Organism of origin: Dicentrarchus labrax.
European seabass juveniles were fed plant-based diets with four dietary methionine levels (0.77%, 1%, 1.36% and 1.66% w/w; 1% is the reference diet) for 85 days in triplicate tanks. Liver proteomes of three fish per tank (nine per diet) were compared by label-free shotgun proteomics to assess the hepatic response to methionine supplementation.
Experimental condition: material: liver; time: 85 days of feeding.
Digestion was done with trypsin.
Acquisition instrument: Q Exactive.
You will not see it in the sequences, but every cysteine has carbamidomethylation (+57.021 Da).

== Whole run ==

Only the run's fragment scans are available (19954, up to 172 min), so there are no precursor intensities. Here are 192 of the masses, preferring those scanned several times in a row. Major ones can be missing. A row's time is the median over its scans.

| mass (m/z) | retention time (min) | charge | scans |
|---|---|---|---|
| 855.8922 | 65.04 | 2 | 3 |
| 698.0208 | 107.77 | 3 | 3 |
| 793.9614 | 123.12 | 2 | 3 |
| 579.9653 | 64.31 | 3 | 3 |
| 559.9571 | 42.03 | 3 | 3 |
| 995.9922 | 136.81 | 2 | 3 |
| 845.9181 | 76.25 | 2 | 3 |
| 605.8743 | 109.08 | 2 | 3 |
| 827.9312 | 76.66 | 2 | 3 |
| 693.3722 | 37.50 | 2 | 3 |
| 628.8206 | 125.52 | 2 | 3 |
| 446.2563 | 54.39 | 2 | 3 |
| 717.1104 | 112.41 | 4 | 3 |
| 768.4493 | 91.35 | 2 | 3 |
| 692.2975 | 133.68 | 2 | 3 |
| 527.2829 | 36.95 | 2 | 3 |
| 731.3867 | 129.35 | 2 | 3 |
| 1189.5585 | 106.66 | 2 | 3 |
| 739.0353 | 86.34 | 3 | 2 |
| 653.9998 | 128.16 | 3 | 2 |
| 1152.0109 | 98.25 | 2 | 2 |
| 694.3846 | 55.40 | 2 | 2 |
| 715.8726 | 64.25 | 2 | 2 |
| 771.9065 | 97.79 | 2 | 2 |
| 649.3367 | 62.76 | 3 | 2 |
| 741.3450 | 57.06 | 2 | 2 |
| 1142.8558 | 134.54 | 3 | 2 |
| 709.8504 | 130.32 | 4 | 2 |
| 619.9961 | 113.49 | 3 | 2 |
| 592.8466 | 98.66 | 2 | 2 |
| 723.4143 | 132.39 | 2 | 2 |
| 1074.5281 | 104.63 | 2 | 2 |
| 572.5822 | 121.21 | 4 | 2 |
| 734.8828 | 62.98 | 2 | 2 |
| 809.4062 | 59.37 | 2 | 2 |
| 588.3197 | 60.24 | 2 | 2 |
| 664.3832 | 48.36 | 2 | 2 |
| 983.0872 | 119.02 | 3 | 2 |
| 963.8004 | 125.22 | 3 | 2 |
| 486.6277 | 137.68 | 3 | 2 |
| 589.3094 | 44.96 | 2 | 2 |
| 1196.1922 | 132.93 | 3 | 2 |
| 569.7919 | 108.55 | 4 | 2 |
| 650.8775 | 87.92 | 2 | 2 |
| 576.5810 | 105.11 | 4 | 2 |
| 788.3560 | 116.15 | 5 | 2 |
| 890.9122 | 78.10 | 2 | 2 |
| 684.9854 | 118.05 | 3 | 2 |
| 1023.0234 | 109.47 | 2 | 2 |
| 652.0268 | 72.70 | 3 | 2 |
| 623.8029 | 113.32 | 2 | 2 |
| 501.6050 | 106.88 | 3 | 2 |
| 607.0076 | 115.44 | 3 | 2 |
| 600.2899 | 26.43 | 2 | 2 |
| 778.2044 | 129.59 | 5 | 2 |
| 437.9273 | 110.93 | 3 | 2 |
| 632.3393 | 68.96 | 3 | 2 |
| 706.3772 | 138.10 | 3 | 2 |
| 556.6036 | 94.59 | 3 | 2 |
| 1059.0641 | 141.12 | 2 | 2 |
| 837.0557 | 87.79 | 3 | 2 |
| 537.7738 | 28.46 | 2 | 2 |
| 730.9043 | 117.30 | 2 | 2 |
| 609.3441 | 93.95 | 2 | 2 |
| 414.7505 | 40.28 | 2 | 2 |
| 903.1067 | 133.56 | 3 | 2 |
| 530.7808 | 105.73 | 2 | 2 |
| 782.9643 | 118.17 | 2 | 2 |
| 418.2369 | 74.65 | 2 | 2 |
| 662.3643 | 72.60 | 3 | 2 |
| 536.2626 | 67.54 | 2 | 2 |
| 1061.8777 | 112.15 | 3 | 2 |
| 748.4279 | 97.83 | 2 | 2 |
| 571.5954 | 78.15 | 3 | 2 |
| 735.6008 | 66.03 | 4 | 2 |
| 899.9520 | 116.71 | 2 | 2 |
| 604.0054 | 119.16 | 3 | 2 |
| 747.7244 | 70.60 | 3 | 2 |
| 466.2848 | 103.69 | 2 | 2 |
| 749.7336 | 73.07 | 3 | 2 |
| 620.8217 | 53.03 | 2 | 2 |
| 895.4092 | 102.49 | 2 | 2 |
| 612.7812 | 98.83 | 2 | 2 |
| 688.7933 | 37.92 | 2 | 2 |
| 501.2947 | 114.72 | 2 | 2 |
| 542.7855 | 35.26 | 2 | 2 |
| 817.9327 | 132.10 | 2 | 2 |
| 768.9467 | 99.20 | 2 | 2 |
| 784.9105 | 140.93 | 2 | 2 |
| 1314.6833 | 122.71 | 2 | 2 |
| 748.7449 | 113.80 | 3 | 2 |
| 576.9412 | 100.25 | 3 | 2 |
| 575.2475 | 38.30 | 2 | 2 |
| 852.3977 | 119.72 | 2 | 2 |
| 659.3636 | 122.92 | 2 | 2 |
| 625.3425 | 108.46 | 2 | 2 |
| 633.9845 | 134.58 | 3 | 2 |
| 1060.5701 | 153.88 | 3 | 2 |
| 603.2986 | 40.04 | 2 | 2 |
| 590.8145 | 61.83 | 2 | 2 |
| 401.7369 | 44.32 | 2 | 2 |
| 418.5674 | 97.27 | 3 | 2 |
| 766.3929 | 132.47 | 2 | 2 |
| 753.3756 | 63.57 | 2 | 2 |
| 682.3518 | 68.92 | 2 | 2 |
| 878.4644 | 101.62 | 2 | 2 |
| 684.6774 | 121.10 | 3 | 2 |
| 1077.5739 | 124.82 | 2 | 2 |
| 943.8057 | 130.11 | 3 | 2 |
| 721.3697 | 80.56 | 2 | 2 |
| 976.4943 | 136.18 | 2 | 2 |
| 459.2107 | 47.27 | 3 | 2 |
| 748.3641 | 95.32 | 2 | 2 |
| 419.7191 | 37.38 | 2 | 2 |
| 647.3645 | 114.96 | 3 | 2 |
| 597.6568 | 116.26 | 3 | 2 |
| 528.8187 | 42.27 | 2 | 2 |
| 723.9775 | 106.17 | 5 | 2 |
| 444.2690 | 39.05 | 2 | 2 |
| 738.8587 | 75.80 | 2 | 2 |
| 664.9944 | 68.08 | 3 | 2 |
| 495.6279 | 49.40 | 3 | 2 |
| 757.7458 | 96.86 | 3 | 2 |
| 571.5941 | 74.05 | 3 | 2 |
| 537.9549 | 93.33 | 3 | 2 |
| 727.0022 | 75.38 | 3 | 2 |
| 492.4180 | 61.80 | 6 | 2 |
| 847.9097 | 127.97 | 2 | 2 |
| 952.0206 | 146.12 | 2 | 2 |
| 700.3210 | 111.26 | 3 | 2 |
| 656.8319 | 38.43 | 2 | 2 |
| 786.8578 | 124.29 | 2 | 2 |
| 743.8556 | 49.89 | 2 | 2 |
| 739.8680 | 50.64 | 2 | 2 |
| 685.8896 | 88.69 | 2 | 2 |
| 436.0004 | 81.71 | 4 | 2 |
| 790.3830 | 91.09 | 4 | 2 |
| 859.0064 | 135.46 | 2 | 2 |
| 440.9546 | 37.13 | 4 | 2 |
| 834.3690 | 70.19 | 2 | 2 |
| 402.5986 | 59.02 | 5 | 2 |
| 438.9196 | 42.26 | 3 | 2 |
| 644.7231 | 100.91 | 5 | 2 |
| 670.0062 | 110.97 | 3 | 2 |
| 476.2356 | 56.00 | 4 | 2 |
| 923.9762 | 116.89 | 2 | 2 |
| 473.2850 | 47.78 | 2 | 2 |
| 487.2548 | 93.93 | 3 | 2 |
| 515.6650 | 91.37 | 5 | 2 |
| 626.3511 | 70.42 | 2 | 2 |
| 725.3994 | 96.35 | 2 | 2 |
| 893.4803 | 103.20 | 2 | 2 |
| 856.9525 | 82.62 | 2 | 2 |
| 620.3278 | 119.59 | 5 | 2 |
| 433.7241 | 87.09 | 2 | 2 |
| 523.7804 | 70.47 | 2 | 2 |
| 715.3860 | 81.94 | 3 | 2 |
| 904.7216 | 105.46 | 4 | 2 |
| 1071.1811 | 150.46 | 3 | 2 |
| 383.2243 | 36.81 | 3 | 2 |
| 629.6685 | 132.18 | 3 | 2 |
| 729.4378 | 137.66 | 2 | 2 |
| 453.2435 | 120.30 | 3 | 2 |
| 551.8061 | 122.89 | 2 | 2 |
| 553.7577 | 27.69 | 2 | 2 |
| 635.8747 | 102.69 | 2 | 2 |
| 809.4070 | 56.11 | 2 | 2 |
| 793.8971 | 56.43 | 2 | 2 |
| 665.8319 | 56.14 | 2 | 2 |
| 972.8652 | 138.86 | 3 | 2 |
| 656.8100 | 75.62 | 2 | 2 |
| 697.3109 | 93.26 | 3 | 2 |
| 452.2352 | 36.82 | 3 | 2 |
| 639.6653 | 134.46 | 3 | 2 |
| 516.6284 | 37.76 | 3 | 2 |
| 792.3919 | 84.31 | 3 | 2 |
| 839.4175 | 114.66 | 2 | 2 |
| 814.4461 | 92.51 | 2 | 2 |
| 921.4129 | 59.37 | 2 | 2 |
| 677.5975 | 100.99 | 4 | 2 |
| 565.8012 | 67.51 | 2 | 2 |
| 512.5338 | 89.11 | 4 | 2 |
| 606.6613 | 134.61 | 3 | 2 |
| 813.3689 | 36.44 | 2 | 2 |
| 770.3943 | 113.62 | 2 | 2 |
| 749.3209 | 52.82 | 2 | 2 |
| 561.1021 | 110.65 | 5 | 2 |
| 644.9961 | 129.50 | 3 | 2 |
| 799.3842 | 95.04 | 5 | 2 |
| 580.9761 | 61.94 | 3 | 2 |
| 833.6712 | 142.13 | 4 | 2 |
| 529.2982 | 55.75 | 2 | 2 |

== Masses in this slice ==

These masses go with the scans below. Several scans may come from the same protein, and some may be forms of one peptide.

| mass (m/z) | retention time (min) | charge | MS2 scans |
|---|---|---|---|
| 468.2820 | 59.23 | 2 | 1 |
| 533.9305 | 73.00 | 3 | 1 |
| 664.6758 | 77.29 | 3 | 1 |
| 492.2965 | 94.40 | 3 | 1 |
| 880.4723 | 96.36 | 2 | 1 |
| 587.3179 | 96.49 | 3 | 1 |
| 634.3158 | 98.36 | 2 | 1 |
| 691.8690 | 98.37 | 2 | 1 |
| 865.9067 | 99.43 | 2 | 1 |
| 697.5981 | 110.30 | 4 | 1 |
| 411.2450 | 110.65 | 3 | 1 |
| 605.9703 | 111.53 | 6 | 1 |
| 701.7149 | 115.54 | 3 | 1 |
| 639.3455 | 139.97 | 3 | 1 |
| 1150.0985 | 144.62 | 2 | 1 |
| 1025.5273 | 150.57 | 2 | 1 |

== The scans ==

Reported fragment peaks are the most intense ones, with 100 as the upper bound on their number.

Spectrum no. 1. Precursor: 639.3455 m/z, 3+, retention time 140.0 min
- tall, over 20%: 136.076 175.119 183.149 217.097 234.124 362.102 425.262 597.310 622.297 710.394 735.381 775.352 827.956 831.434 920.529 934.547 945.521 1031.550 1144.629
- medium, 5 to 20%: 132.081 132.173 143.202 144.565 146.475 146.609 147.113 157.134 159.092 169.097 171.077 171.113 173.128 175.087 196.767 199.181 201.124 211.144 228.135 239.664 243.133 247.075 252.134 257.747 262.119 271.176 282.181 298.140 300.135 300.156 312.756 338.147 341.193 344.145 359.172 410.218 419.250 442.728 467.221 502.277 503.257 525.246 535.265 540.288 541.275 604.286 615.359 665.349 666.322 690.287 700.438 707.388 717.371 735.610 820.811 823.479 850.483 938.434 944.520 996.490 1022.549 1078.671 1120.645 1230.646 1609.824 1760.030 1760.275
Candidate peptides:
1. NFPPGPWSLPLIGDLHR, probability 99%
Source protein: Cytochrome P450 2J6 (A0A8C4HDW7)
Peak labels: 175.119 y1 +R | 425.262 y3 +LH | 540.288 y4 +D | 597.310 y5 +G | 710.394 y6 +I | 823.479 y7 +L | 920.529 y8 +P | 1120.645 y10 +SL | 827.956 y15^2 | 262.119 b2 +NF | 359.172 b3 +P | 996.490 b9 | 234.124 a2 | 252.134 internal PPG | 525.246 internal PGPWS | 535.265 internal PPGPW | 622.297 internal PPGPWS | 159.092 immonium W

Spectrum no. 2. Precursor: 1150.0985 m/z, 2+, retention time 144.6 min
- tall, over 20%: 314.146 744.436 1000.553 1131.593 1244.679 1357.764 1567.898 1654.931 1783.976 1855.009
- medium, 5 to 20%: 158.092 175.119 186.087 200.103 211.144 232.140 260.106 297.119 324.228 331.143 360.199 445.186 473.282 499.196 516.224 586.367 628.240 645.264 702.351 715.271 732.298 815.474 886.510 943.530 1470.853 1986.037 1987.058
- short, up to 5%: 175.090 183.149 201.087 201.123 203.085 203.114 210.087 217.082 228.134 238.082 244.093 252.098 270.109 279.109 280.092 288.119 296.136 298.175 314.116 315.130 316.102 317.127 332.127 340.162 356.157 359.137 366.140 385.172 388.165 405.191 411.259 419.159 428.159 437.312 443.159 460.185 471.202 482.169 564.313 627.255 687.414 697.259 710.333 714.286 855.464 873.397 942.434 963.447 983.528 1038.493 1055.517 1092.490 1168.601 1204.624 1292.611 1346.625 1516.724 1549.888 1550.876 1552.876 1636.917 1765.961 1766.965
Candidate peptides:
1. NAQMAESPLLLMGGAAGTLLQGR, probability 99%
Source protein: 2-hydroxyacyl-CoA lyase 2 (A0A8C4EM05)
Peak labels: 175.119 y1 +R | 232.140 y2 +G | 360.199 y3 +Q | 473.282 y4 +L | 586.367 y5 +L | 687.414 y6 +T | 744.436 y7 +G | 815.474 y8 +A | 886.510 y9 +A | 943.530 y10 +G | 1000.553 y11 +G | 1131.593 y12 +M | 1244.679 y13 +L | 1357.764 y14 +L | 1470.853 y15 +L | 1567.898 y16 +P | 1654.931 y17 +S | 1783.976 y18 +E | 1855.009 y19 +A | 1986.037 y20 +M | 186.087 b2 +NA | 314.146 b3 +Q | 445.186 b4 +M | 516.224 b5 +A | 645.264 b6 +E | 732.298 b7 +S | 942.434 b9 +PL | 1055.517 b10 +L | 1168.601 b11 +L | 983.528 y11-17 | 1549.888 y16-18 | 1550.876 y16-17 | 1636.917 y17-18 | 1765.961 y18-18 | 296.136 b3-18 | 297.119 b3-17 | 428.159 b4-17 | 499.196 b5-17 | 627.255 b6-18 | 628.240 b6-17 | 714.286 b7-18 | 715.271 b7-17 | 1038.493 b10-17 | 158.092 a2 | 175.090 internal MA-28 | 183.149 internal PL-28 | 200.103 internal AQ | 201.087 internal AE | 203.085 internal MA | 211.144 internal PL | 217.082 internal ES | 260.106 internal QM | 270.109 internal AES-18 | 288.119 internal AES | 298.175 internal SPL | 314.116 internal MAE-18 | 317.127 internal MGGA | 324.228 internal PLL | 331.143 internal AQM | 332.127 internal MAE | 385.172 internal AESP | 411.259 internal SPLL | 419.159 internal MAES | 437.312 internal PLLL | 460.185 internal QMAE | 1766.965 y18-18 13C

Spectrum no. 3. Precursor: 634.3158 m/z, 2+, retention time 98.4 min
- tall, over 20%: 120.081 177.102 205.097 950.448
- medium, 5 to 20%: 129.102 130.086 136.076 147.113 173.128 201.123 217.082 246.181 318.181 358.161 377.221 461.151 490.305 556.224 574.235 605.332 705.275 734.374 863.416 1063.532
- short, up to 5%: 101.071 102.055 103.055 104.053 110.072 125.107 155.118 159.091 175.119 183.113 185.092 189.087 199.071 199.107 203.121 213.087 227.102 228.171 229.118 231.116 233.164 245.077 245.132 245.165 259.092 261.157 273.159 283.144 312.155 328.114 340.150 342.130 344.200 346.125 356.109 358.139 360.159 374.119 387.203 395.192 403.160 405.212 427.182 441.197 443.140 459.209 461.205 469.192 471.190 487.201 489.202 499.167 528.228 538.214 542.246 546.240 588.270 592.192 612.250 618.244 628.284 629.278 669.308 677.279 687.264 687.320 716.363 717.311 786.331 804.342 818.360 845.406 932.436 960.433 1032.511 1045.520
Candidate peptides:
1. GFLSEEDLMVK, probability 99%
Source protein: Cystathionine beta-synthase (LOC127378551, A0A8C4F3S7)
Peak labels: 147.113 y1 +K | 246.181 y2 +V | 377.221 y3 +M | 490.305 y4 +L | 605.332 y5 +D | 734.374 y6 +E | 863.416 y7 +E | 950.448 y8 +S | 1063.532 y9 +L | 205.097 b2 +GF | 318.181 b3 +L | 405.212 b4 +S | 129.102 y1-18 | 130.086 y1-17 | 228.171 y2-18 | 716.363 y6-18 | 845.406 y7-18 | 932.436 y8-18 | 1045.520 y9-18 | 387.203 b4-18 | 177.102 a2 | 173.128 internal LS-28 | 183.113 internal LS-18 | 189.087 internal SE-28 | 199.071 internal SE-18 | 201.123 internal LS | 203.121 internal MV-28 | 217.082 internal SE | 229.118 internal DL | 231.116 internal MV | 245.077 internal ED | 245.132 internal LM | 259.092 internal EE | 328.114 internal SEE-18 | 340.150 internal EDL-18 | 344.200 internal LMV | 346.125 internal SEE | 356.109 internal EED-18 | 358.161 internal EDL | 360.159 internal DLM | 374.119 internal EED | 459.209 internal LSEE | 461.151 internal SEED | 487.201 internal EEDL | 489.202 internal EDLM | 102.055 immonium E | 104.053 immonium M | 120.081 immonium F

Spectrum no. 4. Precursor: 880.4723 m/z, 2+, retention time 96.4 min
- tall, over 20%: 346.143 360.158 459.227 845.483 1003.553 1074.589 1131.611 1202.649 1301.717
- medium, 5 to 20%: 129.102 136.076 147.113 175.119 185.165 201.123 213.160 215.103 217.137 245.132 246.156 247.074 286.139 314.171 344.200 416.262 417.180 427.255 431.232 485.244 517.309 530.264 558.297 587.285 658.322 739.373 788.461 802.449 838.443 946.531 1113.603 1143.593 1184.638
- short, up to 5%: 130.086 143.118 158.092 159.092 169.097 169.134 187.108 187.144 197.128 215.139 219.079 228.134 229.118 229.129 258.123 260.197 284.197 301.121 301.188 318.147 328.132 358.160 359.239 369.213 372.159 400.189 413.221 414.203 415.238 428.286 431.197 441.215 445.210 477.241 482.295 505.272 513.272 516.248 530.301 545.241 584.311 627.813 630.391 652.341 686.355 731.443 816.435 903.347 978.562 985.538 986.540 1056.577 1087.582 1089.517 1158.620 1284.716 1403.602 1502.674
Candidate peptides:
1. VDMLVAGAGTGGTITGIAR, probability 99%
Source protein: Cystathionine beta-synthase (LOC127378551, A0A8C4F3S7)
Peak labels: 175.119 y1 +R | 246.156 y2 +A | 359.239 y3 +I | 416.262 y4 +G | 517.309 y5 +T | 630.391 y6 +I | 731.443 y7 +T | 788.461 y8 +G | 845.483 y9 +G | 946.531 y10 +T | 1003.553 y11 +G | 1074.589 y12 +A | 1131.611 y13 +G | 1202.649 y14 +A | 1301.717 y15 +V | 215.103 b2 +VD | 346.143 b3 +M | 459.227 b4 +L | 558.297 b5 +V | 686.355 b7 +AG | 158.092 y1-17 | 229.129 y2-17 | 985.538 y11-18 | 1056.577 y12-18 | 1113.603 y13-18 | 1184.638 y14-18 | 328.132 b3-18 | 441.215 b4-18 | 187.108 a2 | 318.147 a3 | 431.232 a4 | 530.301 a5 | 185.165 internal LV-28 | 187.144 internal TI-28 | 197.128 internal TI-18 | 213.160 internal LV | 215.139 internal TI | 217.137 internal ML-28 | 219.079 internal DM-28 | 228.134 internal VAG | 245.132 internal ML | 247.074 internal DM | 284.197 internal LVA | 344.200 internal MLV | 360.158 internal DML | 415.238 internal MLVA | 986.540 y11-18 13C

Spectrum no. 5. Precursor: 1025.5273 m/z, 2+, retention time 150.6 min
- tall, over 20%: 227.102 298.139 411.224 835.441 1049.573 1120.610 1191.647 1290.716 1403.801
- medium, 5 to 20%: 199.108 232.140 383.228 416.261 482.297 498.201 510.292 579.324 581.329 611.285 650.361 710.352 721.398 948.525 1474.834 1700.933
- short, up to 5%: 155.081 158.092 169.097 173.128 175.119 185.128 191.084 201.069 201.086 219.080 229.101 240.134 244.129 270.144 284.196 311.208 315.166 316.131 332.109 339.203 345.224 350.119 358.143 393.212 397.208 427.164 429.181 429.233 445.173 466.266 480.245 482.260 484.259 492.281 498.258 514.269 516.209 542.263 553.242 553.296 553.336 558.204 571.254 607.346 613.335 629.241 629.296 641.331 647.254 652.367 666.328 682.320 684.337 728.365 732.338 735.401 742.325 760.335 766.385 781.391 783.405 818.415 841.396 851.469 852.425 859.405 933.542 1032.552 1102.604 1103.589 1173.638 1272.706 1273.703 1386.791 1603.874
Candidate peptides:
1. MSMPEALVAATINAAYALGR, probability 99%
Source protein: Probable imidazolonepropionase (amdhd1, A0A8P4KDE5)
Peak labels: 175.119 y1 +R | 232.140 y2 +G | 345.224 y3 +L | 416.261 y4 +A | 579.324 y5 +Y | 650.361 y6 +A | 721.398 y7 +A | 835.441 y8 +N | 948.525 y9 +I | 1049.573 y10 +T | 1120.610 y11 +A | 1191.647 y12 +A | 1290.716 y13 +V | 1403.801 y14 +L | 1474.834 y15 +A | 1603.874 y16 +E | 1700.933 y17 +P | 219.080 b2 +MS | 350.119 b3 +M | 647.254 b6 +PEA | 760.335 b7 +L | 859.405 b8 +V | 158.092 y1-17 | 818.415 y8-17 | 1032.552 y10-17 | 1102.604 y11-18 | 1103.589 y11-17 | 1173.638 y12-18 | 1272.706 y13-18 | 201.069 b2-18 | 332.109 b3-18 | 558.204 b5-18 | 629.241 b6-18 | 742.325 b7-18 | 841.396 b8-18 | 191.084 a2 | 732.338 a7 | 185.128 internal AL | 199.108 internal PE-28 | 201.086 internal EA | 227.102 internal PE | 229.101 internal MP | 244.129 internal AAT | 284.196 internal ALV | 298.139 internal PEA | 316.131 internal SMP | 358.143 internal MPE | 411.224 internal PEAL | 429.181 internal MPEA | 445.173 internal SMPE | 510.292 internal PEALV | 581.329 internal PEALVA | 1273.703 y13-18 13C

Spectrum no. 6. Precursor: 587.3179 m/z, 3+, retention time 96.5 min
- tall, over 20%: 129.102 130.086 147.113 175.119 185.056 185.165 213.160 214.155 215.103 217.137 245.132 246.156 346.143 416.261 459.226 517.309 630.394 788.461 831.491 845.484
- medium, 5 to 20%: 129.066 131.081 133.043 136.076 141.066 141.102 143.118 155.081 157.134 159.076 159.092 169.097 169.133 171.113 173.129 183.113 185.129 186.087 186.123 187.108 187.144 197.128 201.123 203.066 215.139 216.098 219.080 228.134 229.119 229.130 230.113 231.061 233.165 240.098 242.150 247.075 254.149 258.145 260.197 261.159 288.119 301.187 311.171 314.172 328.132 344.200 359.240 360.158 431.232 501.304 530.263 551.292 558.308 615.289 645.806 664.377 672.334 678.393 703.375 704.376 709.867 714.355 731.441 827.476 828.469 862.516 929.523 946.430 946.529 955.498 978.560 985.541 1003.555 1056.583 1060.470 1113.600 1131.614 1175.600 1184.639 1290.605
The same neutral mass as scan 4, at another charge and at about the same time. The peaks in common include that scan's y5, y6, y7, y8, y9, y10, y11 and y13.
Candidate peptides:
1. VDMLVAGAGTGGTITGIAR, probability 99%
Source protein: Cystathionine beta-synthase (LOC127378551, A0A8C4F3S7)
Peak labels: 175.119 y1 +R | 246.156 y2 +A | 359.240 y3 +I | 416.261 y4 +G | 517.309 y5 +T | 630.394 y6 +I | 731.441 y7 +T | 788.461 y8 +G | 845.484 y9 +G | 946.529 y10 +T | 1003.555 y11 +G | 1131.614 y13 +GA | 215.103 b2 +VD | 346.143 b3 +M | 459.226 b4 +L | 229.130 y2-17 | 827.476 y9-18 | 985.541 y11-18 | 1056.583 y12-18 | 1113.600 y13-18 | 1184.639 y14-18 | 328.132 b3-18 | 187.108 a2 | 431.232 a4 | 186.087 internal GAG | 216.098 internal GTG | 228.134 internal VAG | 230.113 internal AGT | 242.150 internal GIA | 344.200 internal MLV | 360.158 internal DML

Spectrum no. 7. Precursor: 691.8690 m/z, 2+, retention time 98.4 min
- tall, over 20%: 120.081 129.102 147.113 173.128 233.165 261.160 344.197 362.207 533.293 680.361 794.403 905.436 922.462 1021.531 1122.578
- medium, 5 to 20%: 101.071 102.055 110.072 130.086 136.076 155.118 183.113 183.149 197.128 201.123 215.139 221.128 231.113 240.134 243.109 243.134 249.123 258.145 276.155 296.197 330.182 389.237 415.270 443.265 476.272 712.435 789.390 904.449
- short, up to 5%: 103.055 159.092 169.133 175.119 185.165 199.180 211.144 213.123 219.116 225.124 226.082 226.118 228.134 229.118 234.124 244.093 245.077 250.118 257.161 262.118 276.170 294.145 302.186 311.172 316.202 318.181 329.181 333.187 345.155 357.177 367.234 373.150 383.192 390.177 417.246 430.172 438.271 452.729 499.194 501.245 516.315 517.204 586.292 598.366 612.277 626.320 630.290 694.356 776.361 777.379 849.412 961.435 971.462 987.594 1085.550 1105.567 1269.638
Candidate peptides:
1. LFTVQNFGSLEK, probability 99%
Source protein: Collagen type VI alpha 6 chain (LOC127362922, A0A8P4GET1)
Peak labels: 147.113 y1 +K | 276.155 y2 +E | 389.237 y3 +L | 476.272 y4 +S | 533.293 y5 +G | 680.361 y6 +F | 794.403 y7 +N | 922.462 y8 +Q | 1021.531 y9 +V | 1122.578 y10 +T | 1269.638 y11 +F | 261.160 b2 +LF | 362.207 b3 +T | 129.102 y1-18 | 130.086 y1-17 | 258.145 y2-18 | 777.379 y7-17 | 904.449 y8-18 | 905.436 y8-17 | 452.729 y8-18^2 | 626.320 y11-18^2 | 344.197 b3-18 | 443.265 b4-18 | 233.165 a2 | 173.128 internal TV-28 | 183.113 internal TV-18 | 201.123 internal TV | 215.139 internal LE-28 | 221.128 internal FT-28 | 225.124 internal LE-18 | 228.134 internal VQ | 231.113 internal FT-18 | 234.124 internal NF-28 | 243.109 internal QN | 243.134 internal LE | 249.123 internal FT | 262.118 internal NF | 311.172 internal TVQ-18 | 329.181 internal TVQ | 390.177 internal QNF | 101.071 immonium Q | 102.055 immonium E | 120.081 immonium F
Probably mixed in: KELDELNELFKPVVAAQK, 3+, precursor 691.05. Ions: 417.246 y4 | 516.315 y5 | 712.435 y7 | 971.462 b8 | 987.594 y9

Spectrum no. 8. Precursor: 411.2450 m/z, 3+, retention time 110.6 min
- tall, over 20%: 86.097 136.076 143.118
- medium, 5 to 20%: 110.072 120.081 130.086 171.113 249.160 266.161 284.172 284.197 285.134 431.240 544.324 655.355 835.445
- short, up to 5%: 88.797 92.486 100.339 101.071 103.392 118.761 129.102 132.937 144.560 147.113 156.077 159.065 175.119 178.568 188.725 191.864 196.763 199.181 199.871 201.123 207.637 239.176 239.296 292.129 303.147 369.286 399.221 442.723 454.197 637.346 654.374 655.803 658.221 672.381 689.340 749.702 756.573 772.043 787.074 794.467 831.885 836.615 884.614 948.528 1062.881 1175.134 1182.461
Candidate peptides:
1. LGLLYQLFHK, probability 99%
Source protein: 2-hydroxyacyl-CoA lyase 2 (A0A8C4EM05)
Peak labels: 147.113 y1 +K | 284.172 y2 +H | 431.240 y3 +F | 544.324 y4 +L | 672.381 y5 +Q | 835.445 y6 +Y | 948.528 y7 +L | 171.113 b2 +LG | 284.197 b3 +L | 129.102 y1-18 | 130.086 y1-17 | 266.161 y2-18 | 655.355 y5-17 | 143.118 a2 | 285.134 internal FH | 292.129 internal YQ | 86.097 immonium L/I | 101.071 immonium Q | 110.072 immonium H | 120.081 immonium F | 136.076 immonium Y

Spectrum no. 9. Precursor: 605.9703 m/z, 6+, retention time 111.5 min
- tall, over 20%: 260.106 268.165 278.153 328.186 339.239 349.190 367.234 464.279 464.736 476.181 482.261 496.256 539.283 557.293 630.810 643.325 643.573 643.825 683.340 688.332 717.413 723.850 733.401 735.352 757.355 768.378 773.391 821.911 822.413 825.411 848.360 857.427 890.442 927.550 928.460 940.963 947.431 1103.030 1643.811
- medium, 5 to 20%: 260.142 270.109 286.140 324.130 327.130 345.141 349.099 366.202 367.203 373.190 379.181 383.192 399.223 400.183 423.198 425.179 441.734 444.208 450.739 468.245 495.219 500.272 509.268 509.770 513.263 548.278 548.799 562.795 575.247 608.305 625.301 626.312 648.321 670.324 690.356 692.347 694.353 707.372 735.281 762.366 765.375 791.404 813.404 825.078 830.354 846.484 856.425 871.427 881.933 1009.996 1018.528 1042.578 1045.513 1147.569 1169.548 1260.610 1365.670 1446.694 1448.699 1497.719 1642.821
Candidate peptides:
1. VIDATGMCVLPGLVDAHTHPVWAGDRVHEFAMK as its M+1 isotope, probability 99%
Source protein: Probable imidazolonepropionase (amdhd1, A0A8P4KDE5)
Peak labels: 278.153 y2 +MK | 349.190 y3 +A | 496.256 y4 +F | 625.301 y5 +E | 762.366 y6 +H | 509.268 y8^2 +RV | 1260.610 y11 +AGD | 630.810 y11^2 | 1446.694 y12 +W | 723.850 y12^2 | 773.391 y13^2 +V | 1642.821 y14 +P | 821.911 y14^2 | 548.278 y14^3 | 890.442 y15^2 +H | 940.963 y16^2 +T | 735.352 y19^3 +DAH | 768.378 y20^3 +V | 825.078 y22^3 +GL | 857.427 y23^3 +P | 328.186 b3 +VID | 399.223 b4 +A | 500.272 b5 +T | 557.293 b6 +G | 688.332 b7 +M | 848.360 b8 +C | 947.431 b9 +V | 1045.513 b29^3 | 260.142 y2-18 | 813.404 y14-17^2 | 881.933 y15-17^2 | 482.261 b5-18 | 539.283 b6-18 | 670.324 b7-18 | 830.354 b8-18 | 268.165 internal LPG | 286.140 internal VDA | 324.130 internal DAH | 345.141 internal DATG | 349.099 internal GMC | 367.234 internal VLPG | 373.190 internal CVL | 423.198 internal VDAH | 425.179 internal DAHT | 509.770 y8^2 13C | 822.413 y14^2 13C | 825.411 y22^3 13C | 1643.811 y14 13C

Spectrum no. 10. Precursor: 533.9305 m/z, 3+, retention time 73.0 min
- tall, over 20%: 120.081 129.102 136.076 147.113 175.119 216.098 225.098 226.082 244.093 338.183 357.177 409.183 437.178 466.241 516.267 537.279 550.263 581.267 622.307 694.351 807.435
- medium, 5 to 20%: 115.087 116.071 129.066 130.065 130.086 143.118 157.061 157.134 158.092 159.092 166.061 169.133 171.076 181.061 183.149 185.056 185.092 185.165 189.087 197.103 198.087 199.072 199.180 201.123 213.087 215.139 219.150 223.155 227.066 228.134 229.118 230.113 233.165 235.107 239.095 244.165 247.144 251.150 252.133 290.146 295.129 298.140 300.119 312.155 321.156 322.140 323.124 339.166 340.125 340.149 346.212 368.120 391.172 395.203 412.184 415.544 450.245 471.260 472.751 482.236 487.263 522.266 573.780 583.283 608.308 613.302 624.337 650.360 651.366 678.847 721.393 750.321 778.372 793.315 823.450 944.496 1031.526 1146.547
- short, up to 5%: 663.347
Candidate peptides:
1. NEIPDSHILDQYR, probability 99%
Source protein: Cystathionine beta-synthase (LOC127378551, A0A8C4F3S7)
Peak labels: 175.119 y1 +R | 338.183 y2 +Y | 466.241 y3 +Q | 581.267 y4 +D | 694.351 y5 +L | 807.435 y6 +I | 944.496 y7 +H | 472.751 y7^2 | 1031.526 y8 +S | 516.267 y8^2 | 1146.547 y9 +D | 573.780 y9^2 | 622.307 y10^2 +P | 678.847 y11^2 +I | 244.093 b2 +NE | 357.177 b3 +I | 158.092 y1-17 | 321.156 y2-17 | 613.302 y10-18^2 | 226.082 b2-18 | 227.066 b2-17 | 339.166 b3-18 | 340.149 b3-17 | 216.098 a2 | 185.092 internal PD-28 | 197.103 internal SH-28 | 201.123 internal LD-28 | 213.087 internal PD | 223.155 internal HI-28 | 225.098 internal SH | 229.118 internal LD | 251.150 internal HI | 300.119 internal PDS | 340.125 internal DSH | 437.178 internal PDSH | 550.263 internal PDSHI | 663.347 internal PDSHIL | 136.076 immonium Y

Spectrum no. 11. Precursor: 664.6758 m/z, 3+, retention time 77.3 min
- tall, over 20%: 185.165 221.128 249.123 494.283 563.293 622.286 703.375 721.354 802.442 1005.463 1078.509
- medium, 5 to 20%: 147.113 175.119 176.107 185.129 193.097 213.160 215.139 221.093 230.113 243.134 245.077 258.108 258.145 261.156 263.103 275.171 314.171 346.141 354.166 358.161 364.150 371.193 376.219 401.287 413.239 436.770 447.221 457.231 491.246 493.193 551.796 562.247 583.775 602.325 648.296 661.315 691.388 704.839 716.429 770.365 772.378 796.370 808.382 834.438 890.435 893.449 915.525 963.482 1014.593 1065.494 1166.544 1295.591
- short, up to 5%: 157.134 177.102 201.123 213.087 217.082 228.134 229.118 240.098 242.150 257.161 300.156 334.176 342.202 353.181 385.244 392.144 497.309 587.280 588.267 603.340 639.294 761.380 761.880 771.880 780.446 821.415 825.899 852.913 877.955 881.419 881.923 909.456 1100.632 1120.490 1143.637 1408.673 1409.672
Candidate peptides:
1. GYLVGREDDDRLSDIIR, probability 99%
Source protein: 2-hydroxyacyl-CoA lyase 2 (A0A8C4EM05)
Peak labels: 175.119 y1 +R | 401.287 y3 +II | 603.340 y5 +SD | 716.429 y6 +L | 436.770 y7^2 +R | 494.283 y8^2 +D | 551.796 y9^2 +D | 221.093 b2 +GY | 334.176 b3 +L | 890.435 b8 | 1005.463 b9 +D | 1120.490 b10 +D | 796.370 b14^2 | 852.913 b15^2 +I | 909.456 b16^2 +I | 771.880 y13-17^2 | 821.415 y14-17^2 | 877.955 y15-17^2 | 193.097 a2 | 342.202 internal DII | 772.378 y13-17^2 13C
Probably mixed in: TFDEIVMDTQK, 2+, precursor 663.82. Ions: 147.113 y1 | 249.123 b2 | 275.171 y2 | 364.150 b3 | 376.219 y3 | 491.246 y4 | 493.193 b4 | 622.286 y5 | 721.354 y6 | 834.438 y7 | 963.482 y8 | 1078.509 y9

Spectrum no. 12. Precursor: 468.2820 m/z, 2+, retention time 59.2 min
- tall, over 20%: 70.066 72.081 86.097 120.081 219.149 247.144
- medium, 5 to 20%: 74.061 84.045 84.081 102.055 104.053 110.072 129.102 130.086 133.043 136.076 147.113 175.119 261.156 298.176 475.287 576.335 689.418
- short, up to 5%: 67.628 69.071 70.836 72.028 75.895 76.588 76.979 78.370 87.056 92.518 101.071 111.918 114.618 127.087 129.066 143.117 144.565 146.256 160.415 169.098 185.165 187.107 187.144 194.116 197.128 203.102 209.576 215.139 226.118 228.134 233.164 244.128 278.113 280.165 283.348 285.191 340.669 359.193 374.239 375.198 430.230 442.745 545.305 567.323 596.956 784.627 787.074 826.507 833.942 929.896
Candidate peptides:
1. VFLTTLNK, probability 99%
Source protein: Collagen type VI alpha 6 chain (LOC127362922, A0A8P4GET1)
Peak labels: 147.113 y1 +K | 261.156 y2 +N | 374.239 y3 +L | 475.287 y4 +T | 576.335 y5 +T | 689.418 y6 +L | 247.144 b2 +VF | 129.102 y1-18 | 130.086 y1-17 | 244.128 y2-17 | 219.149 a2 | 187.144 internal LT-28 | 197.128 internal LT-18 | 203.102 internal TT | 215.139 internal LT | 228.134 internal LN | 430.230 internal TTLN | 72.081 immonium V | 74.061 immonium T | 84.081 immonium K-17 | 86.097 immonium L/I | 87.056 immonium N | 120.081 immonium F

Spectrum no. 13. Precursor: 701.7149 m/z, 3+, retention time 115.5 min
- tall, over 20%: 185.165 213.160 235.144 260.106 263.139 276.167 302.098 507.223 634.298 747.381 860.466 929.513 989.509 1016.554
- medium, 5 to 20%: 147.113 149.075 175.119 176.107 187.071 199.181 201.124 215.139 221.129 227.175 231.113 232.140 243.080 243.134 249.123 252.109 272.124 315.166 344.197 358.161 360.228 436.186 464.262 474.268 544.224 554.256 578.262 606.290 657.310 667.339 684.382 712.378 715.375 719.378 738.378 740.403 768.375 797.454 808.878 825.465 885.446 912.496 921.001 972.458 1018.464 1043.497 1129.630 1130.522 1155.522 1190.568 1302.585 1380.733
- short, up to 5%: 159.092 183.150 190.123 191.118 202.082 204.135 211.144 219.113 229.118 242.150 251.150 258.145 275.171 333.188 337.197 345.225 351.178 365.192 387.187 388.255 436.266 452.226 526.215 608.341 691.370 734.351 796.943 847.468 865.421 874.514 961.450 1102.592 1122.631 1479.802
Candidate peptides:
1. YVFTLVGGHISPILVACEK, probability 99%
Source protein: 2-hydroxyacyl-CoA lyase 2 (A0A8C4EM05)
Peak labels: 147.113 y1 +K | 436.186 y3 +CE | 507.223 y4 +A | 606.290 y5 +V | 719.378 y6 +L | 929.513 y8 +PI | 1016.554 y9 +S | 1129.630 y10 +I | 1380.733 y13 +GGH | 1479.802 y14 +V | 740.403 y14^2 | 796.943 y15^2 +L | 847.468 y16^2 +T | 921.001 y17^2 +F | 263.139 b2 +YV | 258.145 y2-18 | 235.144 a2 | 252.109 internal GGH | 351.178 internal VGGH | 365.192 internal GGHI
Probably mixed in: MQLLSNLFHGMDENTPVR, 3+, precursor 701.34. Ions: 175.119 y1 | 260.106 b2 | 715.375 y6 | 1018.464 y9 | 1155.522 y10 | 1302.585 y11

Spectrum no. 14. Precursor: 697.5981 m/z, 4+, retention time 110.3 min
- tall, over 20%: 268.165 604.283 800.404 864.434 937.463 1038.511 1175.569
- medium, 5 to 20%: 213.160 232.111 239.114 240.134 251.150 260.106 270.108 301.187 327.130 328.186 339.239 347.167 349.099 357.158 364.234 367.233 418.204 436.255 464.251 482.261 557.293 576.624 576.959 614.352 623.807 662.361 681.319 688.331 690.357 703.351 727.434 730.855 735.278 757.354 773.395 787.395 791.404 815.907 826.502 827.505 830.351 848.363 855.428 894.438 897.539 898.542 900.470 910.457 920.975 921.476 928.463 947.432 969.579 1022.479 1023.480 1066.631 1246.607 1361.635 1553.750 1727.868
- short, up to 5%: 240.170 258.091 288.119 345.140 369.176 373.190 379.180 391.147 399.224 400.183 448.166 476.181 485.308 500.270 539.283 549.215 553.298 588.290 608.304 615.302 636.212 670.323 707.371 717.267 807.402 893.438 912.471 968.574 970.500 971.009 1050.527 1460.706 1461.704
Candidate peptides:
1. VIDATGMCVLPGLVDAHTHPVWAGDR, probability 99%
Source protein: Probable imidazolonepropionase (amdhd1, A0A8P4KDE5)
Peak labels: 347.167 y3 +GDR | 418.204 y4 +A | 604.283 y5 +W | 703.351 y6 +V | 800.404 y7 +P | 937.463 y8 +H | 1038.511 y9 +T | 1175.569 y10 +H | 588.290 y10^2 | 1246.607 y11 +A | 623.807 y11^2 | 1361.635 y12 +D | 681.319 y12^2 | 1460.706 y13 +V | 730.855 y13^2 | 787.395 y14^2 +L | 815.907 y15^2 +G | 1727.868 y16 +P | 864.434 y16^2 | 576.624 y16^3 | 920.975 y17^2 +L | 1050.527 y19^2 +CV | 213.160 b2 +VI | 328.186 b3 +D | 399.224 b4 +A | 500.270 b5 +T | 557.293 b6 +G | 688.331 b7 +M | 848.363 b8 +C | 947.432 b9 +V | 855.428 y16-18^2 | 482.261 b5-18 | 539.283 b6-18 | 670.323 b7-18 | 830.351 b8-18 | 232.111 internal CV-28 | 239.114 internal HT | 260.106 internal CV | 268.165 internal LPG | 270.108 internal DAT-18 | 288.119 internal DAT | 345.140 internal DATG | 349.099 internal GMC | 367.233 internal VLPG | 373.190 internal CVL | 391.147 internal MCV | 448.166 internal GMCV | 553.298 internal PGLVDA | 576.959 y16^3 13C | 921.476 y17^2 13C | 1461.704 y13 13C

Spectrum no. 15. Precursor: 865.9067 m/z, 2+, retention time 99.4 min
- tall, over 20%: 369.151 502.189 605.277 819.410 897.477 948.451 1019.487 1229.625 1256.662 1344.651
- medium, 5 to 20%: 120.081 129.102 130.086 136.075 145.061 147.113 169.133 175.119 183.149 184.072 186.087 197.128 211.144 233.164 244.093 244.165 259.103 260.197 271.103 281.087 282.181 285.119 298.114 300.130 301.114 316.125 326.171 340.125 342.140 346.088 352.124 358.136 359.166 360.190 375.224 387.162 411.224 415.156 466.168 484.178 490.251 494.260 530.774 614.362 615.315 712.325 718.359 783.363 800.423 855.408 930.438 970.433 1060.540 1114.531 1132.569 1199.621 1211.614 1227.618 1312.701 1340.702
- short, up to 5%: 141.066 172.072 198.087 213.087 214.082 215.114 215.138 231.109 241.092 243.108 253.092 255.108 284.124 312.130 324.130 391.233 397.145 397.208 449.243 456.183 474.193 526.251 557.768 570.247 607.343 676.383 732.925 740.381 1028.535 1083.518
Candidate peptides:
1. SGGGGADPLAETIDDDLK, probability 99%
Source protein: Haloacid dehalogenase-like hydrolase domain-containing 5 (hdhd5, A0A8C4DLK7)
Peak labels: 147.113 y1 +K | 260.197 y2 +L | 375.224 y3 +D | 490.251 y4 +D | 605.277 y5 +D | 718.359 y6 +I | 819.410 y7 +T | 948.451 y8 +E | 1019.487 y9 +A | 1132.569 y10 +L | 1229.625 y11 +P | 615.315 y11^2 | 1344.651 y12 +D | 145.061 b2 +SG | 259.103 b4 +GG | 316.125 b5 +G | 387.162 b6 +A | 502.189 b7 +D | 712.325 b9 +PL | 783.363 b10 +A | 129.102 y1-18 | 130.086 y1-17 | 930.438 y8-18 | 1211.614 y11-18 | 184.072 b3-18 | 241.092 b4-18 | 298.114 b5-18 | 369.151 b6-18 | 484.178 b7-18 | 231.109 a4 | 359.166 a6 | 474.193 a7 | 172.072 internal GGG | 183.149 internal PL-28 | 186.087 internal GGA | 197.128 internal TI-18 | 211.144 internal PL | 213.087 internal DP | 215.138 internal TI | 243.108 internal GGGA | 244.093 internal GAD | 282.181 internal PLA | 284.124 internal ADP | 301.114 internal GGAD | 326.171 internal DPL | 346.088 internal DDD | 397.208 internal ADPL | 411.224 internal PLAE

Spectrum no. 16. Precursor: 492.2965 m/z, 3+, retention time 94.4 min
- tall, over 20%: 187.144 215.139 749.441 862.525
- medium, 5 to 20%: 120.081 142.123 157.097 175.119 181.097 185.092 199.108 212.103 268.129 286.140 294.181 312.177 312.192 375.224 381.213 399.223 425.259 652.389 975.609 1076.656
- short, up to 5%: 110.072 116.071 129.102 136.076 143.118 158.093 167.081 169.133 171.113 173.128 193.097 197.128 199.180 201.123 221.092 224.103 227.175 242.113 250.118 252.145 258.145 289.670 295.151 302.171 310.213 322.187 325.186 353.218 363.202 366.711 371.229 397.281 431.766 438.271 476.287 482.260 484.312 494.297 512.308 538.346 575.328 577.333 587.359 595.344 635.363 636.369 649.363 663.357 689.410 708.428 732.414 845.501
Candidate peptides:
1. TISPTILPNILHR, probability 99%
Source protein: Cystathionine beta-synthase (LOC127378551, A0A8C4F3S7)
Peak labels: 175.119 y1 +R | 312.177 y2 +H | 425.259 y3 +L | 538.346 y4 +I | 652.389 y5 +N | 749.441 y6 +P | 375.224 y6^2 | 862.525 y7 +L | 431.766 y7^2 | 975.609 y8 +I | 1076.656 y9 +T | 587.359 y10^2 +P | 215.139 b2 +TI | 302.171 b3 +S | 399.223 b4 +P | 158.093 y1-17 | 295.151 y2-17 | 635.363 y5-17 | 732.414 y6-17 | 366.711 y6-17^2 | 845.501 y7-17 | 197.128 b2-18 | 381.213 b4-18 | 482.260 b5-18 | 595.344 b6-18 | 708.428 b7-18 | 187.144 a2 | 371.229 a4 | 157.097 internal SP-28 | 167.081 internal SP-18 | 171.113 internal PT-28 | 173.128 internal IS-28 | 181.097 internal PT-18 | 185.092 internal SP | 199.108 internal PT | 199.180 internal IL-28 | 201.123 internal IS | 212.103 internal PN | 227.175 internal IL | 268.129 internal SPT-18 | 286.140 internal SPT | 294.181 internal PTI-18 | 312.192 internal PTI | 325.186 internal LPN | 438.271 internal ILPN | 575.328 internal PNILH | 636.369 internal PTILPN | 110.072 immonium H

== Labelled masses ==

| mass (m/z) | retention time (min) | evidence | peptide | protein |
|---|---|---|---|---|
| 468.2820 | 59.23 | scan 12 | VFLTTLNK | Collagen type VI alpha 6 chain (A0A8P4GET1) |
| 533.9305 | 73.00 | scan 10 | NEIPDSHILDQYR | Cystathionine beta-synthase (A0A8C4F3S7) |
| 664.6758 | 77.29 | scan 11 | GYLVGREDDDRLSDIIR | 2-hydroxyacyl-CoA lyase 2 (A0A8C4EM05) |
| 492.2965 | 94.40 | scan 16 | TISPTILPNILHR | Cystathionine beta-synthase (A0A8C4F3S7) |
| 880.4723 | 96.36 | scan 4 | VDMLVAGAGTGGTITGIAR | Cystathionine beta-synthase (A0A8C4F3S7) |
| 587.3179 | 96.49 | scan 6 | VDMLVAGAGTGGTITGIAR | Cystathionine beta-synthase (A0A8C4F3S7) |
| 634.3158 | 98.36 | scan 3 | GFLSEEDLMVK | Cystathionine beta-synthase (A0A8C4F3S7) |
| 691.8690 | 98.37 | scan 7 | LFTVQNFGSLEK | Collagen type VI alpha 6 chain (A0A8P4GET1) |
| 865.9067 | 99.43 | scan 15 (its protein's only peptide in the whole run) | SGGGGADPLAETIDDDLK | hdhd5 (rests on one peptide) |
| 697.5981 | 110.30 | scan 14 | VIDATGMCVLPGLVDAHTHPVWAGDR | amdhd1 |
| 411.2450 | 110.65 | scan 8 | LGLLYQLFHK | 2-hydroxyacyl-CoA lyase 2 (A0A8C4EM05) |
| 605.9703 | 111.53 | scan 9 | VIDATGMCVLPGLVDAHTHPVWAGDRVHEFAMK as its M+1 isotope | amdhd1 |
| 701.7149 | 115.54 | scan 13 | YVFTLVGGHISPILVACEK | 2-hydroxyacyl-CoA lyase 2 (A0A8C4EM05) |
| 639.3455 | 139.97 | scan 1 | NFPPGPWSLPLIGDLHR | Cytochrome P450 2J6 (A0A8C4HDW7) |
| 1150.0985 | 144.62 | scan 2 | NAQMAESPLLLMGGAAGTLLQGR | 2-hydroxyacyl-CoA lyase 2 (A0A8C4EM05) |
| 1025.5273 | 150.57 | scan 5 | MSMPEALVAATINAAYALGR | amdhd1 |

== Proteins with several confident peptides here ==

- Scans 2, 8, 11 and 13: 4 peptides of 2-hydroxyacyl-CoA lyase 2 (A0A8C4EM05). These scans cover residues 36-45, 69-87, 135-157 and 586-602 of its 632 residues.
- Scans 3, 4, 6, 10 and 16: 4 peptides of Cystathionine beta-synthase (LOC127378551, A0A8C4F3S7). These scans cover residues 100-112, 241-253, 277-295 and 424-434 of its 596 residues.
- Scans 5, 9 and 14: 3 peptides of Probable imidazolonepropionase (amdhd1, A0A8P4KDE5). These scans cover residues 71-103 and 357-376 of its 432 residues.
- Scans 7 and 12: 2 peptides of Collagen type VI alpha 6 chain (LOC127362922, A0A8P4GET1). These scans cover residues 1551-1562 and 2553-2560 of its 2779 residues.